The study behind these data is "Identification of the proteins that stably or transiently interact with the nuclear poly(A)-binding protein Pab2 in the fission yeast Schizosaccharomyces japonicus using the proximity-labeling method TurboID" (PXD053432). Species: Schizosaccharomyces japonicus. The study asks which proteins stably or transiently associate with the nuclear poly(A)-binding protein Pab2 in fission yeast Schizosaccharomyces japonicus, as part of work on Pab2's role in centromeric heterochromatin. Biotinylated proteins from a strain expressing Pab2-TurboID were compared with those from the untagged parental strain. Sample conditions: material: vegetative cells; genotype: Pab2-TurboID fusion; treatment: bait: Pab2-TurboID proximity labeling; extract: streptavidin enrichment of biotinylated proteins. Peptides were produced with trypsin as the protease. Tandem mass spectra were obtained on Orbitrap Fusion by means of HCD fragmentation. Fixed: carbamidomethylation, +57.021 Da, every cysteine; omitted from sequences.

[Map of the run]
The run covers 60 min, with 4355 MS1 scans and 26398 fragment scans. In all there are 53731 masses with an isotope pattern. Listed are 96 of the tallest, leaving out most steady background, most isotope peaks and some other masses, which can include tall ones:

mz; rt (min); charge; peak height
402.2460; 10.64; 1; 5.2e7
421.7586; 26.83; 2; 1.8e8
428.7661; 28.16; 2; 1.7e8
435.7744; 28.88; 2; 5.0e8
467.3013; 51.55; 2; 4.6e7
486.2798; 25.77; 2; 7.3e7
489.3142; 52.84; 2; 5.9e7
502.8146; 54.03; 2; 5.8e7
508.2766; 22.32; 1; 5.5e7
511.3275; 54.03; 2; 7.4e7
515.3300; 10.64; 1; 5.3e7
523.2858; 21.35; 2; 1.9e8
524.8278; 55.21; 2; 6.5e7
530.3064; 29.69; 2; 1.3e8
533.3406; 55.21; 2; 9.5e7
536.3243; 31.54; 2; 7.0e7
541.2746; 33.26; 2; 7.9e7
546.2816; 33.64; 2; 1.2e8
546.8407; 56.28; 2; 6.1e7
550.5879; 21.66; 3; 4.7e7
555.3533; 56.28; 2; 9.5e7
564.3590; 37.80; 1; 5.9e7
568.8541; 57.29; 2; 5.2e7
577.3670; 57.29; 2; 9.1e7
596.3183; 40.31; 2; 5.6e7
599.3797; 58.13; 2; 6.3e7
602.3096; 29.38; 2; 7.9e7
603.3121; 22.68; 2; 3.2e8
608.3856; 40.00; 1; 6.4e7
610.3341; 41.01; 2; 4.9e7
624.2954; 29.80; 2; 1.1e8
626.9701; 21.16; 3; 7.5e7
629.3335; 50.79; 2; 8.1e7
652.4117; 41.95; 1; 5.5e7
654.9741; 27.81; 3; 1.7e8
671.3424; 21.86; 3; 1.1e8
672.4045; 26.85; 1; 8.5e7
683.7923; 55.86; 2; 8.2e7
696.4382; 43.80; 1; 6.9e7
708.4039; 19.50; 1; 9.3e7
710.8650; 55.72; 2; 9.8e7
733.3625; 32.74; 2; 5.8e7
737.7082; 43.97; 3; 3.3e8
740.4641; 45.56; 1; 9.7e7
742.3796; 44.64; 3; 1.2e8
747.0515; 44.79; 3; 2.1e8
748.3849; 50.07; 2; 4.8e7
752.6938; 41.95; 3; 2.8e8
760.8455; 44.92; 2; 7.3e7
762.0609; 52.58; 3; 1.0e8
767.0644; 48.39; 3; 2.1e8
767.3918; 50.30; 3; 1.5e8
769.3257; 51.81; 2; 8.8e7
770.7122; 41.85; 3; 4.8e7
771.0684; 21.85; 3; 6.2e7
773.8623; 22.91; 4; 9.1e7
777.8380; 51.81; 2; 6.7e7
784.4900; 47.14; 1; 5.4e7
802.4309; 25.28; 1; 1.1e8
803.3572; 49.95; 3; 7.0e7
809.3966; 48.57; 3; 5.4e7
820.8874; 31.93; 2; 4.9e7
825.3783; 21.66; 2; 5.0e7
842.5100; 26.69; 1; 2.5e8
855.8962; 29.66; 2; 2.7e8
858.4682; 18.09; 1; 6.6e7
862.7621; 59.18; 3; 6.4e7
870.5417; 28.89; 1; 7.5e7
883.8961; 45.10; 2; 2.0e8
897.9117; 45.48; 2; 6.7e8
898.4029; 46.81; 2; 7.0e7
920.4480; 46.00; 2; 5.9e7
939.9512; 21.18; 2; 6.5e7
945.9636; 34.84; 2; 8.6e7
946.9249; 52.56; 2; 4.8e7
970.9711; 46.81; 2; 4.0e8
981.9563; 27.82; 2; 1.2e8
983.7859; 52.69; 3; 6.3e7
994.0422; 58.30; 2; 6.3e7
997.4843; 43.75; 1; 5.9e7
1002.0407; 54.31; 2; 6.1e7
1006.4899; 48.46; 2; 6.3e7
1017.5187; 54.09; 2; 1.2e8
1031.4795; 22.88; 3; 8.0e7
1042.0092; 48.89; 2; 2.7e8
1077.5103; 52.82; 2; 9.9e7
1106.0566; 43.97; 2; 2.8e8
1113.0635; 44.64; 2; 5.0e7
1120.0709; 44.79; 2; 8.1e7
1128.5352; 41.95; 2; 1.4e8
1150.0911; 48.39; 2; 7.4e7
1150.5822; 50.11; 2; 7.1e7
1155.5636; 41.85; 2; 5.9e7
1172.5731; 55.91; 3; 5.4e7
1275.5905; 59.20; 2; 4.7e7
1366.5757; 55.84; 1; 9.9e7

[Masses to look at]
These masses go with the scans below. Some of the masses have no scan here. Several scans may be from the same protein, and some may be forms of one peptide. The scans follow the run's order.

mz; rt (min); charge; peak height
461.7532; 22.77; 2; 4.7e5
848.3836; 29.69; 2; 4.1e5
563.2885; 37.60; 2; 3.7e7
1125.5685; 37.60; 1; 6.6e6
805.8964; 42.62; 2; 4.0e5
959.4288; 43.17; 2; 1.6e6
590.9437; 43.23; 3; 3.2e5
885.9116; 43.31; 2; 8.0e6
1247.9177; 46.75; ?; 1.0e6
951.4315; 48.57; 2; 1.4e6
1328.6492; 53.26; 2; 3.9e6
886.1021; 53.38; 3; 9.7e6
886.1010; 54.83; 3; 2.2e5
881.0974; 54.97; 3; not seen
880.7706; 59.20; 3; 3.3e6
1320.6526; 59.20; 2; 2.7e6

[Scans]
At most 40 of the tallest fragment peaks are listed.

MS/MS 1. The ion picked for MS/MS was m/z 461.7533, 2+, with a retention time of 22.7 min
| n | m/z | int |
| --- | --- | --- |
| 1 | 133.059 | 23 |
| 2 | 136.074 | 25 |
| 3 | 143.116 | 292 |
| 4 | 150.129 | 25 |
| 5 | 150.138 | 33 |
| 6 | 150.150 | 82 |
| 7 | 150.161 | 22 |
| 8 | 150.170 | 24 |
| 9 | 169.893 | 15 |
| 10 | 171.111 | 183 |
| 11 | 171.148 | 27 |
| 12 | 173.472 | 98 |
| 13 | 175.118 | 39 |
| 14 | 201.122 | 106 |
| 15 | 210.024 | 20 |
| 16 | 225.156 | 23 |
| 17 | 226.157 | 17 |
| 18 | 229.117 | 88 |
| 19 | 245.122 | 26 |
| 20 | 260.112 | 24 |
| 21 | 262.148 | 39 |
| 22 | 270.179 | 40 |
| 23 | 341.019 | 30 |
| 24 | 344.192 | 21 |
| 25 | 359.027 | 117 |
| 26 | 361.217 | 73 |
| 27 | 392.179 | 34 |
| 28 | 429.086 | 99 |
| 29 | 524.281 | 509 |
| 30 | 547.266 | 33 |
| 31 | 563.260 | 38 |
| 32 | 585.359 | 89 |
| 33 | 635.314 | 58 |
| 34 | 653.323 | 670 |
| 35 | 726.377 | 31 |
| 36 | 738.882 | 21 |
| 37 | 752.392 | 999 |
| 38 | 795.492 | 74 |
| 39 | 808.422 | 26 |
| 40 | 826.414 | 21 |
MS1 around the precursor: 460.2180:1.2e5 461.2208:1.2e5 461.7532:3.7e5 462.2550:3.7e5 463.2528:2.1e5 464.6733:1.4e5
Top candidate: AVVEYVSR (99%)
Protein: Reticulon-like protein (rtn1, B6JZ25)
Peak annotations:
- 752.392: y6
- 653.323: y5
- 524.281: y4
- 143.116: a2
- 171.111: b2
- 201.122: internal VE-CO
- 229.117: internal VE
- 361.217: y3
- 635.314: y5-H2O
- 270.179: b3
- 175.118: y1
- 262.148: y2
- 392.179: internal VEY
- 245.122: y2-NH3
- 136.074: imm Y
- 344.192: y3-NH3

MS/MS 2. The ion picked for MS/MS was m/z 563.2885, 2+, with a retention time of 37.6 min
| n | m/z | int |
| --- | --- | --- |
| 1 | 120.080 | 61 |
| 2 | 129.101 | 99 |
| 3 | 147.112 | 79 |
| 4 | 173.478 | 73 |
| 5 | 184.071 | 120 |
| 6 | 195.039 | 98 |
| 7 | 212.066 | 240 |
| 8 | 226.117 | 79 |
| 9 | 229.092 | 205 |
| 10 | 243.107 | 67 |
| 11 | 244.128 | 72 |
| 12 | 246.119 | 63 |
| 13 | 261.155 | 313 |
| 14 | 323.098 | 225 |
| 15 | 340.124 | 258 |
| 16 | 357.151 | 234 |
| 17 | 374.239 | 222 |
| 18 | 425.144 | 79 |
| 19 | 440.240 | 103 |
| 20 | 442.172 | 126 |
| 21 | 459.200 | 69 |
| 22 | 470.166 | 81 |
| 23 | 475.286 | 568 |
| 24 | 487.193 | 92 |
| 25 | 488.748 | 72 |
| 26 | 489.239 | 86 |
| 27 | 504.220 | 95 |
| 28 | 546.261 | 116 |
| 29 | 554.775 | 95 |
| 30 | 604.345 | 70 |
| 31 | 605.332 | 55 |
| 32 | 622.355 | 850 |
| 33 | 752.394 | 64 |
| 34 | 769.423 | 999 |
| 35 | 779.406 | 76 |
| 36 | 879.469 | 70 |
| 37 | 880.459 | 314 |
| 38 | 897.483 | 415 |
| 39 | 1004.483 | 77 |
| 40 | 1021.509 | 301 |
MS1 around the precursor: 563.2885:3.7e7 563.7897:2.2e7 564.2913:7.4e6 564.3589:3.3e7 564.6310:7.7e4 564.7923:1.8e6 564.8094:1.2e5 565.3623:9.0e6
Top candidate: NNQFFTLNK (99%)
Protein: Reticulon-like protein (rtn1, B6JZ25)
Peak annotations:
- 769.423: y6
- 622.355: y5
- 475.286: y4
- 897.483: y7
- 880.459: y7-NH3
- 261.155: y2
- 340.124: b3-NH3
- 212.066: b2-NH3
- 357.151: b3
- 374.239: y3
- 229.092: b2
- 440.240: y7-H2O^2+
- 129.101: y1-H2O
- 554.775: precursor-NH3^2+
- 504.220: b4
- 487.193: b4-NH3
- 147.112: y1
- 244.128: y2-NH3
- 879.469: y7-H2O
- 604.345: y5-H2O
- 243.107: internal NQ
- 752.394: y6-NH3
- 120.080: imm F
- 605.332: y5-NH3

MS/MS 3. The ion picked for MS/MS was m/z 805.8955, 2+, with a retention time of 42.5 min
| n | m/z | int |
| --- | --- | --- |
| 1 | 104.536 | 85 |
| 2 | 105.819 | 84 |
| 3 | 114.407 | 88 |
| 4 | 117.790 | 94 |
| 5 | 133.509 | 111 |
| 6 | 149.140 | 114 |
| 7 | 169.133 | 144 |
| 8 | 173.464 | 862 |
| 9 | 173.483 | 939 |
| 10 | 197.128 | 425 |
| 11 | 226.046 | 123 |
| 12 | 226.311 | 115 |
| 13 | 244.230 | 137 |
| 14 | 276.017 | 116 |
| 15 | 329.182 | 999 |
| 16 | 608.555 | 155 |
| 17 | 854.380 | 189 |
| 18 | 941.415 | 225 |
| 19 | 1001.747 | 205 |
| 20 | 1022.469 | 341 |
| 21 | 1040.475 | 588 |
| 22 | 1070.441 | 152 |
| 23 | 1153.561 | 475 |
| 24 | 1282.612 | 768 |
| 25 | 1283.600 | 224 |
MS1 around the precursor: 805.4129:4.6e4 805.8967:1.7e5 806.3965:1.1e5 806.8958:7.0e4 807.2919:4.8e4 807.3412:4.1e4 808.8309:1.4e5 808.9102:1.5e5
Top candidate: GSIHACLDSVIEPVN (90%)
Protein: Reticulon-like protein (rtn1, B6JZ25)
Peak annotations:
- 329.182: y3
- 1282.612: b12
- 1040.475: b10
- 1153.561: b11
- 197.128: internal PV
- 1022.469: b10-H2O
- 941.415: b9
- 854.380: b8
- 169.133: internal PV-CO

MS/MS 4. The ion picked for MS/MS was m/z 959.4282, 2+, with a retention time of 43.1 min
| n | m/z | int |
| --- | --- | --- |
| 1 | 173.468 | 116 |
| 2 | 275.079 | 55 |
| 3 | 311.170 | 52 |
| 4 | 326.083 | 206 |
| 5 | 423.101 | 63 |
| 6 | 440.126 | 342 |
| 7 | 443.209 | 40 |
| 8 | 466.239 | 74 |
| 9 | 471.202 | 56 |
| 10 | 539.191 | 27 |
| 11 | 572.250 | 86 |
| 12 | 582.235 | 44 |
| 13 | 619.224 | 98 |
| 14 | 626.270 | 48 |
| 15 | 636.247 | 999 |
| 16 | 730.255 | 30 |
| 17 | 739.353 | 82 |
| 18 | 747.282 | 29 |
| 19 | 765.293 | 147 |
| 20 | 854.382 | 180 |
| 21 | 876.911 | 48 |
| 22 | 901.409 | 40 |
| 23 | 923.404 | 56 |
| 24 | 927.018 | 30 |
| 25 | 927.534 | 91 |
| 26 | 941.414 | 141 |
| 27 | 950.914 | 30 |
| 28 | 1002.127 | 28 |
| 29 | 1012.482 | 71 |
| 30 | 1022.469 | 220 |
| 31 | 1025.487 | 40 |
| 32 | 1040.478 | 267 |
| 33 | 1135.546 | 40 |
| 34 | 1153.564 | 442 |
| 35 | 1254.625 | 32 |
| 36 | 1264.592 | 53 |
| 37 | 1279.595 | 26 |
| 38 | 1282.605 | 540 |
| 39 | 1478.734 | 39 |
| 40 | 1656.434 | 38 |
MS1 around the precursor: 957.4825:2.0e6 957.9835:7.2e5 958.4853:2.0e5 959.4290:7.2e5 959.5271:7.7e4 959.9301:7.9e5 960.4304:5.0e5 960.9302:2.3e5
Against scan 3, this peptide measures about 307.07 Da heavier. Shared peaks include that scan's b8, b9, b10, b11 and b12. Shifted by that mass: that scan's y3 to 636.247 (y5 here).
Top candidate: GSIHACLDSVIEPVNCM(+15.99) (99%)
Protein: Reticulon-like protein (rtn1, B6JZ25)
Peak annotations:
- 636.247: y5
- 1282.605: b12
- 1153.564: b11
- 440.126: y3
- 1040.478: b10
- 1022.469: b10-H2O
- 326.083: y2
- 854.382: b8
- 765.293: y6
- 941.414: b9
- 619.224: y5-NH3
- 572.250: y5-CH4SO
- 739.353: b7
- 466.239: b5
- 1012.482: a10
- 423.101: y3-NH3
- 923.404: b9-H2O
- 471.202: internal PVNC
- 275.079: internal NC
- 1264.592: b12-H2O
- 311.170: internal PVN
- 626.270: b6
- 876.911: b16^2+
- 1135.546: b11-H2O
- 1478.734: b14
- 950.914: precursor-NH3^2+
- 747.282: y6-H2O
- 539.191: y4

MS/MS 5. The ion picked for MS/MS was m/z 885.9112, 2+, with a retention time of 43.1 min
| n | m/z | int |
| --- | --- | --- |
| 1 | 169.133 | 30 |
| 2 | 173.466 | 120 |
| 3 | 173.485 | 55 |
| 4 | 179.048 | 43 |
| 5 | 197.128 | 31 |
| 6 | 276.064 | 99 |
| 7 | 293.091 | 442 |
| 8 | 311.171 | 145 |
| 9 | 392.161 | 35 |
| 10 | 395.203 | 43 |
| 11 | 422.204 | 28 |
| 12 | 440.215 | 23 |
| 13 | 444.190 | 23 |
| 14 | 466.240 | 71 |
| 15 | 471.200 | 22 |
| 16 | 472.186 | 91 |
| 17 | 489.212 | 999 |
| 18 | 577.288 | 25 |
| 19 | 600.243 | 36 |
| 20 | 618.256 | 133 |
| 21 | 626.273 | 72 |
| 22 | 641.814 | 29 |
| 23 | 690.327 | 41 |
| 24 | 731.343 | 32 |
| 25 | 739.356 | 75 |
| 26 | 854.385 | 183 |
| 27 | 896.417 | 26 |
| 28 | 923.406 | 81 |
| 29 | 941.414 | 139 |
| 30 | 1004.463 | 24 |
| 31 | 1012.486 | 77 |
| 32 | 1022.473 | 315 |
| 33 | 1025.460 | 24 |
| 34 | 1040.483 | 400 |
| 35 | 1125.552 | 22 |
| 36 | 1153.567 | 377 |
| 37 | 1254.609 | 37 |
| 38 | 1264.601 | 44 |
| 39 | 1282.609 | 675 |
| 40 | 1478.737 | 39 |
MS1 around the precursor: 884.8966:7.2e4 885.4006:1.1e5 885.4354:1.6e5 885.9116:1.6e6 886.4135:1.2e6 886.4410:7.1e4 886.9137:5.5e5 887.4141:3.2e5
Compared with scan 3, the neutral mass is about 160.03 Da heavier. Recurring here: that scan's b8, b9, b10, b11 and b12. Moved by the same mass: scan 3's y3 to 489.212 (y4 here).
Top candidate: GSIHACLDSVIEPVNC (99%)
Protein: Reticulon-like protein (rtn1, B6JZ25)
Peak annotations:
- 489.212: y4
- 1282.609: b12
- 293.091: y2
- 1040.483: b10
- 1153.567: b11
- 1022.473: b10-H2O
- 854.385: b8
- 311.171: internal PVN
- 941.414: b9
- 618.256: y5
- 276.064: y2-NH3
- 472.186: y4-NH3
- 923.406: b9-H2O
- 1012.486: a10
- 739.356: b7
- 626.273: b6
- 466.240: b5
- 1264.601: b12-H2O
- 179.048: y1
- 395.203: b4
- 690.327: b13^2+
- 1478.737: b14
- 1254.609: a12
- 600.243: y5-H2O
- 392.161: y3
- 731.343: y6
- 197.128: internal PV
- 169.133: internal PV-CO
- 641.814: b12^2+
- 577.288: b11^2+
- 440.215: internal EPVN
- 471.200: y4-H2O

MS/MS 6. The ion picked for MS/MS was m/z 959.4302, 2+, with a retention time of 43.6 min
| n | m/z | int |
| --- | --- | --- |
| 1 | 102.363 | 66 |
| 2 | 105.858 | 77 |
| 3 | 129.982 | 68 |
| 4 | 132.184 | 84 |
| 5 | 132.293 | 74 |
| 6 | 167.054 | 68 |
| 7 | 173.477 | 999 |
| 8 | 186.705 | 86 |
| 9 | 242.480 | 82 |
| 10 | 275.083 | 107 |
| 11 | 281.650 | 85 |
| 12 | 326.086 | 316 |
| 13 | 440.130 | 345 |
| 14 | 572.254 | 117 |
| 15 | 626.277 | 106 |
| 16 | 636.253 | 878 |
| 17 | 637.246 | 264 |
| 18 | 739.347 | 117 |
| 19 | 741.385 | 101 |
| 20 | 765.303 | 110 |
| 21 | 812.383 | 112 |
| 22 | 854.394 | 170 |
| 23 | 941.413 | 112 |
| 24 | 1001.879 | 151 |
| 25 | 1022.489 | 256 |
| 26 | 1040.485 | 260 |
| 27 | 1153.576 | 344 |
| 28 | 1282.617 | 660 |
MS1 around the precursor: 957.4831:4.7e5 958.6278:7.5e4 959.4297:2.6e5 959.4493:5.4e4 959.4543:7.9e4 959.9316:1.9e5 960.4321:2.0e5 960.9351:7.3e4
Same precursor as scan 4. The peaks in common include that scan's b9, b10, b11, b12, y2, y3, y5 and y6.
Top candidate: GSIHACLDSVIEPVNCM(+15.99) (99%)
Protein: Reticulon-like protein (rtn1, B6JZ25)
Peak annotations:
- 636.253: y5
- 1282.617: b12
- 440.130: y3
- 1153.576: b11
- 326.086: y2
- 1040.485: b10
- 1022.489: b10-H2O
- 854.394: b8
- 572.254: y5-CH4SO
- 941.413: b9
- 765.303: y6
- 275.083: internal NC
- 626.277: b6

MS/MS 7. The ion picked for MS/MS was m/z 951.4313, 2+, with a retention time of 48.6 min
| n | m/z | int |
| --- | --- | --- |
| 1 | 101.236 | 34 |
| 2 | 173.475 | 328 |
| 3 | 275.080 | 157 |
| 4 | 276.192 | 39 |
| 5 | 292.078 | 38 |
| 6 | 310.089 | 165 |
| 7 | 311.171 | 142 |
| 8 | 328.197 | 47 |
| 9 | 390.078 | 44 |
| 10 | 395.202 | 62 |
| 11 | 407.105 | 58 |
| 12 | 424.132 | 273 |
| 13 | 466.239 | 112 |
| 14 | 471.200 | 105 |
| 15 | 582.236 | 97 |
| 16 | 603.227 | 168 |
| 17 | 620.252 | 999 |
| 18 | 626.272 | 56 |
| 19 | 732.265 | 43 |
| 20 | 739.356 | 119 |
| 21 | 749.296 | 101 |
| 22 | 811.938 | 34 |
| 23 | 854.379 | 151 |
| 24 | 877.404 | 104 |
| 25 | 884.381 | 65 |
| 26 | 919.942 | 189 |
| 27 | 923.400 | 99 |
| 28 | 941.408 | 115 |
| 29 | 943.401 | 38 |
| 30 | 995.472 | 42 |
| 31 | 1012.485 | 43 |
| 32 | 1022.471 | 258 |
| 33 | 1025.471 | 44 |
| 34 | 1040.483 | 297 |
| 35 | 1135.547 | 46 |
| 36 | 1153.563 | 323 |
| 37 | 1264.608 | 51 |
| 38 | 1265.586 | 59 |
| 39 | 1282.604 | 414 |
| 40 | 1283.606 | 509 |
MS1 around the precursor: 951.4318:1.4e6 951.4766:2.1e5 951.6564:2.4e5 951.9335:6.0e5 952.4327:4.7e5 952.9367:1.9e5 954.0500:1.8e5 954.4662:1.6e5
Against scan 4, the neutral mass is about 15.99 Da lighter. Recurring here: scan 4's b5, b6, b7, b8, b9, b10, b11 and b12. Shifted by that mass: scan 4's y2 to 310.089, y3 to 424.132, y5 to 620.252, y6 to 749.296.
Top candidate: GSIHACLDSVIEPVNCM (99%)
Protein: Reticulon-like protein (rtn1, B6JZ25)
Peak annotations:
- 620.252: y5
- 1283.606: b12 isotope
- 1282.604: b12
- 1153.563: b11
- 1040.483: b10
- 424.132: y3
- 1022.471: b10-H2O
- 603.227: y5-NH3
- 310.089: y2
- 275.080: internal NC
- 854.379: b8
- 311.171: internal PVN
- 739.356: b7
- 941.408: b9
- 466.239: b5
- 471.200: internal PVNC
- 749.296: y6
- 923.400: b9-H2O
- 395.202: b4
- 407.105: y3-NH3
- 626.272: b6
- 1264.608: b12-H2O
- 1135.547: b11-H2O
- 732.265: y6-NH3
- 1012.485: a10
- 292.078: y2-H2O

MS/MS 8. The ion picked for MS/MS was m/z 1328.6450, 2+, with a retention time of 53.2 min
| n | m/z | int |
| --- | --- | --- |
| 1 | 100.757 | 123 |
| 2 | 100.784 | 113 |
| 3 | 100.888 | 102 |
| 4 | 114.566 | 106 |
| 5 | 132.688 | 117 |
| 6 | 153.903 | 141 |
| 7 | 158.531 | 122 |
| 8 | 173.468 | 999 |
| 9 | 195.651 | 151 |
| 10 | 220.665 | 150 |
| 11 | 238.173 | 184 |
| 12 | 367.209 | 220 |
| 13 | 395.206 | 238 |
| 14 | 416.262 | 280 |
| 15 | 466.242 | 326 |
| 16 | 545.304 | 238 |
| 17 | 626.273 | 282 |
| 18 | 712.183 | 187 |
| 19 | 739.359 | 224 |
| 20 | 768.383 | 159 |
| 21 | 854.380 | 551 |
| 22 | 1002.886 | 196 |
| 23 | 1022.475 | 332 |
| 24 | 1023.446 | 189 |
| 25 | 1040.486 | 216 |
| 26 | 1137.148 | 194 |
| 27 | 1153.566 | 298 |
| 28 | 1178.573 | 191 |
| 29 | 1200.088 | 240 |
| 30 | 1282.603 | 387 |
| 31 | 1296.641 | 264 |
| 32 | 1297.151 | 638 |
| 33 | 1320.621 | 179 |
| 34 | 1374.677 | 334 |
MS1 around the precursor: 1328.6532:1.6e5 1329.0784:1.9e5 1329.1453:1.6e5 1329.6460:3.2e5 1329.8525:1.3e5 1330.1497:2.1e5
Compared with scan 6, this peptide measures about 738.43 Da heavier. Recurring here: that scan's b6, b8, b10, b11 and b12. Moved by the same mass: that scan's y3 to 1178.573 (y9 here), y5 to 1374.677 (y11 here).
Top candidate: GSIHACLDSVIEPVNCM(+15.99)LVELQR (99%)
Protein: Reticulon-like protein (rtn1, B6JZ25)
Peak annotations:
- 854.380: b8
- 1282.603: b12
- 1374.677: y11
- 1022.475: b10-H2O
- 466.242: b5
- 1153.566: b11
- 626.273: b6
- 416.262: y3
- 1200.088: y20^2+
- 395.206: b4
- 545.304: y4
- 739.359: b7
- 367.209: a4
- 1040.486: b10
- 1178.573: y9

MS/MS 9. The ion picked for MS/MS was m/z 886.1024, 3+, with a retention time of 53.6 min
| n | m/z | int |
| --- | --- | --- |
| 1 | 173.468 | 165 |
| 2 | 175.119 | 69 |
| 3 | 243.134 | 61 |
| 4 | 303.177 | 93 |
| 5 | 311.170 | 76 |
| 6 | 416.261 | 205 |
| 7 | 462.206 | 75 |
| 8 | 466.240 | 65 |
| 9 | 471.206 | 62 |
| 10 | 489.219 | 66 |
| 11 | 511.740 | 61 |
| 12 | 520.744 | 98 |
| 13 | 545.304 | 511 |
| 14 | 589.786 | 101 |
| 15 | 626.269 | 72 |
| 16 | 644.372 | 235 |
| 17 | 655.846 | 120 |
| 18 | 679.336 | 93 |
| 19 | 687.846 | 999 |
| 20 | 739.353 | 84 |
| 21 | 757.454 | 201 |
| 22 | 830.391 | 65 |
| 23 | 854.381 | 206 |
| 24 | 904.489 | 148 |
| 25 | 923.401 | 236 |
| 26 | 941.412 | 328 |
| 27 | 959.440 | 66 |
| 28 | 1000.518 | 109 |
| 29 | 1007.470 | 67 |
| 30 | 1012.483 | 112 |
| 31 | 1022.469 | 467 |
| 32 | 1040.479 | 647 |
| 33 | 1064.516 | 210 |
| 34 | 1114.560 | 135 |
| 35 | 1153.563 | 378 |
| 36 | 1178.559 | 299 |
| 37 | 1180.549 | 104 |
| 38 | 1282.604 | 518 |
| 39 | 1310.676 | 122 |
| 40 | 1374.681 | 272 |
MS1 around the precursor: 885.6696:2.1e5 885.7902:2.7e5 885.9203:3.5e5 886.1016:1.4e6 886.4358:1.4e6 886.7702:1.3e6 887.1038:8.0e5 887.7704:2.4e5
The same neutral mass as scan 8, in a different charge state and at about the same time. Recurring here: that scan's b8, b10, b11, b12, y3, y4, y9 and y11.
Top candidate: GSIHACLDSVIEPVNCM(+15.99)LVELQR (99%)
Protein: Reticulon-like protein (rtn1, B6JZ25)
Peak annotations:
- 687.846: y11^2+
- 1040.479: b10
- 1282.604: b12
- 545.304: y4
- 1022.469: b10-H2O
- 1153.563: b11
- 941.412: b9
- 1178.559: y9
- 1374.681: y11
- 923.401: b9-H2O
- 644.372: y5
- 1064.516: y8
- 854.381: b8
- 416.261: y3
- 757.454: y6
- 904.489: y7
- 1114.560: y9-CH4SO
- 655.846: y11-CH4SO^2+
- 1012.483: a10
- 1000.518: y8-CH4SO
- 589.786: y9^2+
- 520.744: b10^2+
- 303.177: y2
- 679.336: y11-NH3^2+
- 739.353: b7
- 311.170: internal PVN
- 462.206: b9-H2O^2+
- 626.269: b6
- 175.119: y1
- 466.240: b5
- 471.206: b9^2+
- 511.740: b10-H2O^2+
- 243.134: internal IE

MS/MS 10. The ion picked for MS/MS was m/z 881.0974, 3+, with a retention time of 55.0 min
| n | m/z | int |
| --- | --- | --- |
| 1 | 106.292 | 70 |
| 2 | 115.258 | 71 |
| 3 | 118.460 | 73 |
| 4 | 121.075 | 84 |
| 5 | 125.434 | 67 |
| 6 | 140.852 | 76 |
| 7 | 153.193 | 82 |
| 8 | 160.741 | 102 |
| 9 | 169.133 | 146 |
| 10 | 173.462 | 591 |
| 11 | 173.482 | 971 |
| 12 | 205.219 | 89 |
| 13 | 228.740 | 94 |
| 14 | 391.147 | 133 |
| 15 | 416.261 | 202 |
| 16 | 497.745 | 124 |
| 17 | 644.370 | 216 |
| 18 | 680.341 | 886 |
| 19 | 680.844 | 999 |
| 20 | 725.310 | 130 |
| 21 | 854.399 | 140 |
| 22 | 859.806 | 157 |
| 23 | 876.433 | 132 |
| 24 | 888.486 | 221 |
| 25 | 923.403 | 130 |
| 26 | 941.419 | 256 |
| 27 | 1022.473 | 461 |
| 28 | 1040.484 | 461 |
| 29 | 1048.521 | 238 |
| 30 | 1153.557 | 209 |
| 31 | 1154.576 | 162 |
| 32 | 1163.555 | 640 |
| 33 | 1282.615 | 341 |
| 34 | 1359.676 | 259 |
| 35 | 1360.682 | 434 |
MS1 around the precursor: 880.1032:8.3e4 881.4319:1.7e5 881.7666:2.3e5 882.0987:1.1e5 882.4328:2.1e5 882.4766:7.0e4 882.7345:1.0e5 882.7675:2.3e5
Compared with scan 8, this peptide measures about 15.01 Da lighter. Shared peaks include scan 8's b8, b10, b11, b12 and y3. Moved by the same mass: scan 8's y9 to 1163.555, y11 to 1359.676.
Top candidate: GSIHACLDSVIEPVN(+0.98)CMLVELQR (90%)
Protein: Reticulon-like protein (rtn1, B6JZ25)
Peak annotations:
- 680.844: y11^2+ isotope
- 680.341: y11^2+
- 1163.555: y9
- 1022.473: b10-H2O
- 1040.484: b10
- 1282.615: b12
- 1359.676: y11
- 941.419: b9
- 1048.521: y8
- 888.486: y7
- 644.370: y5
- 1153.557: b11
- 416.261: y3
- 854.399: b8
- 923.403: b9-H2O

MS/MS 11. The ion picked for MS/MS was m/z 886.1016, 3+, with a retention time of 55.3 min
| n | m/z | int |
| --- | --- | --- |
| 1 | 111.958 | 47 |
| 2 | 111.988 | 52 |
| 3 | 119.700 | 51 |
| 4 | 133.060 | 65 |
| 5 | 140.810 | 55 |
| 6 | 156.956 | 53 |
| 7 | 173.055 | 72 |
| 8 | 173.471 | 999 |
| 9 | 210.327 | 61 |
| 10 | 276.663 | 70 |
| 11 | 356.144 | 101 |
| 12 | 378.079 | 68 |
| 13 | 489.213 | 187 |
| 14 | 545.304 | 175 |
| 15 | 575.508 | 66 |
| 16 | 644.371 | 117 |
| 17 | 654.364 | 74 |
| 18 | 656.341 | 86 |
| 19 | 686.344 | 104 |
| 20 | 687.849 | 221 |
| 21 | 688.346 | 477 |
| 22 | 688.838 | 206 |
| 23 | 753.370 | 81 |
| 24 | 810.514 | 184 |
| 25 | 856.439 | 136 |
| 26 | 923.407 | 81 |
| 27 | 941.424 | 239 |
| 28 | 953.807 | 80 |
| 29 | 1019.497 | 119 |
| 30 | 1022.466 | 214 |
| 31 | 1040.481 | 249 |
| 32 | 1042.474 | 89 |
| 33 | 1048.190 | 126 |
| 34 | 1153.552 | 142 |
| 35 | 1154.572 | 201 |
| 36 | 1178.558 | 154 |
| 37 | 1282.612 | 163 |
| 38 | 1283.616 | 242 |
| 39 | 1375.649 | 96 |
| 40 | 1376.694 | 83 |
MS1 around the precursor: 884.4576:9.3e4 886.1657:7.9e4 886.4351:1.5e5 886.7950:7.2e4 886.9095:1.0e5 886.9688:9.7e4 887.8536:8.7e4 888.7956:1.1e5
Same precursor as scan 9, but 2 min later. Shared peaks include that scan's b9, b10, b11, b12, y4, y5, y9 and y11^2+.
Top candidate: GSIHACLDSVIEPVNCM(+15.99)LVELQR (90%)
Protein: Reticulon-like protein (rtn1, B6JZ25)
Peak annotations:
- 1040.481: b10
- 1283.616: b12 isotope
- 941.424: b9
- 687.849: y11^2+
- 1022.466: b10-H2O
- 545.304: y4
- 1282.612: b12
- 1178.558: y9
- 1153.552: b11
- 644.371: y5
- 923.407: b9-H2O

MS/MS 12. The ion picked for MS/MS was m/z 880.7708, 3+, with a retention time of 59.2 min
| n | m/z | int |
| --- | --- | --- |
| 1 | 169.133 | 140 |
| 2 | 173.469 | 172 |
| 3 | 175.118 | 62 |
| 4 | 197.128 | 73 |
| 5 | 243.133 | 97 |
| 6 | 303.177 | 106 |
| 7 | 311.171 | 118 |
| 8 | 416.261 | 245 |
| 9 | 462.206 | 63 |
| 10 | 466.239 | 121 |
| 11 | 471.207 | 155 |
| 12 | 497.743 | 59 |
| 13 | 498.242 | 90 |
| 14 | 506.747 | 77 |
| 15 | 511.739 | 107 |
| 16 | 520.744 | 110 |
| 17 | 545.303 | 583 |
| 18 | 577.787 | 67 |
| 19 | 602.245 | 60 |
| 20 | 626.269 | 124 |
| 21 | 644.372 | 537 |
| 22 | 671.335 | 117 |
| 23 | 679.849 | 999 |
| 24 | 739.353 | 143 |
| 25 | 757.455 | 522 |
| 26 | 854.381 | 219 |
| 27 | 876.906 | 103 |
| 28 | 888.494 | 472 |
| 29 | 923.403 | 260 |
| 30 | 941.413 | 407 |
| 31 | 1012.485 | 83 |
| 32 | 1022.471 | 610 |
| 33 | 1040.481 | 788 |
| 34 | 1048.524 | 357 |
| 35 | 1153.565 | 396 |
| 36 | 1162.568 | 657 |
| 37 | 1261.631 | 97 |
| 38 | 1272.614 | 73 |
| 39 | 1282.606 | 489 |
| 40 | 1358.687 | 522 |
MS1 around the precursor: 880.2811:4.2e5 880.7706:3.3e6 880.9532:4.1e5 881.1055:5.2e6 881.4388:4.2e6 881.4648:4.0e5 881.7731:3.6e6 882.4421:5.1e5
Against scan 10, the neutral mass is about 0.98 Da lighter. The peaks in common include that scan's b9, b10, b11, b12, y3, y5, y7 and y8. Shifted by that mass, divided by the ion's charge: scan 10's y9 to 1162.568, y11 to 1358.687, y11^2+ to 679.849.
Top candidate: GSIHACLDSVIEPVNCMLVELQR (99%)
Protein: Reticulon-like protein (rtn1, B6JZ25)
Peak annotations:
- 679.849: y11^2+
- 1040.481: b10
- 1162.568: y9
- 1022.471: b10-H2O
- 545.303: y4
- 644.372: y5
- 1358.687: y11
- 757.455: y6
- 1282.606: b12
- 888.494: y7
- 941.413: b9
- 1153.565: b11
- 1048.524: y8
- 923.403: b9-H2O
- 416.261: y3
- 854.381: b8
- 471.207: b9^2+
- 739.353: b7
- 169.133: internal PV-CO
- 626.269: b6
- 466.239: b5
- 311.171: internal PVN
- 671.335: y11-NH3^2+
- 520.744: b10^2+
- 511.739: b10-H2O^2+
- 303.177: y2
- 876.906: b16^2+
- 1261.631: y10
- 243.133: internal IE
- 1012.485: a10
- 197.128: internal PV
- 462.206: b9-H2O^2+
- 175.118: y1
- 602.245: internal PVNCM

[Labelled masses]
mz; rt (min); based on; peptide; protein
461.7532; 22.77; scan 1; AVVEYVSR; rtn1
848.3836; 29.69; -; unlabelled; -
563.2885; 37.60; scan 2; NNQFFTLNK; rtn1
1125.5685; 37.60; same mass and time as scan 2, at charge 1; NNQFFTLNK; rtn1
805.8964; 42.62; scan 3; GSIHACLDSVIEPVN; rtn1
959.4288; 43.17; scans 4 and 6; GSIHACLDSVIEPVNCM(+15.99); rtn1
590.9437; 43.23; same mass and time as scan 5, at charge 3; GSIHACLDSVIEPVNC; rtn1
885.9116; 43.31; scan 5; GSIHACLDSVIEPVNC; rtn1
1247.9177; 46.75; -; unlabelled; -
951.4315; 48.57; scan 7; GSIHACLDSVIEPVNCM; rtn1
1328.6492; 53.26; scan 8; GSIHACLDSVIEPVNCM(+15.99)LVELQR; rtn1
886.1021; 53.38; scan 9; GSIHACLDSVIEPVNCM(+15.99)LVELQR; rtn1
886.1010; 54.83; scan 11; GSIHACLDSVIEPVNCM(+15.99)LVELQR; rtn1
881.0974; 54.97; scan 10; GSIHACLDSVIEPVN(+0.98)CMLVELQR; rtn1
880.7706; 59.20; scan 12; GSIHACLDSVIEPVNCMLVELQR; rtn1
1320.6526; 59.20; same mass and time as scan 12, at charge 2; GSIHACLDSVIEPVNCMLVELQR; rtn1

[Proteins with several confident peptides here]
- Scans 1, 2, 3, 4, 5, 6, 7, 8, 9, 10, 11 and 12: 6 peptides of Reticulon-like protein (rtn1, B6JZ25). These scans cover residues 274-281 and 296-327 of its 425 residues.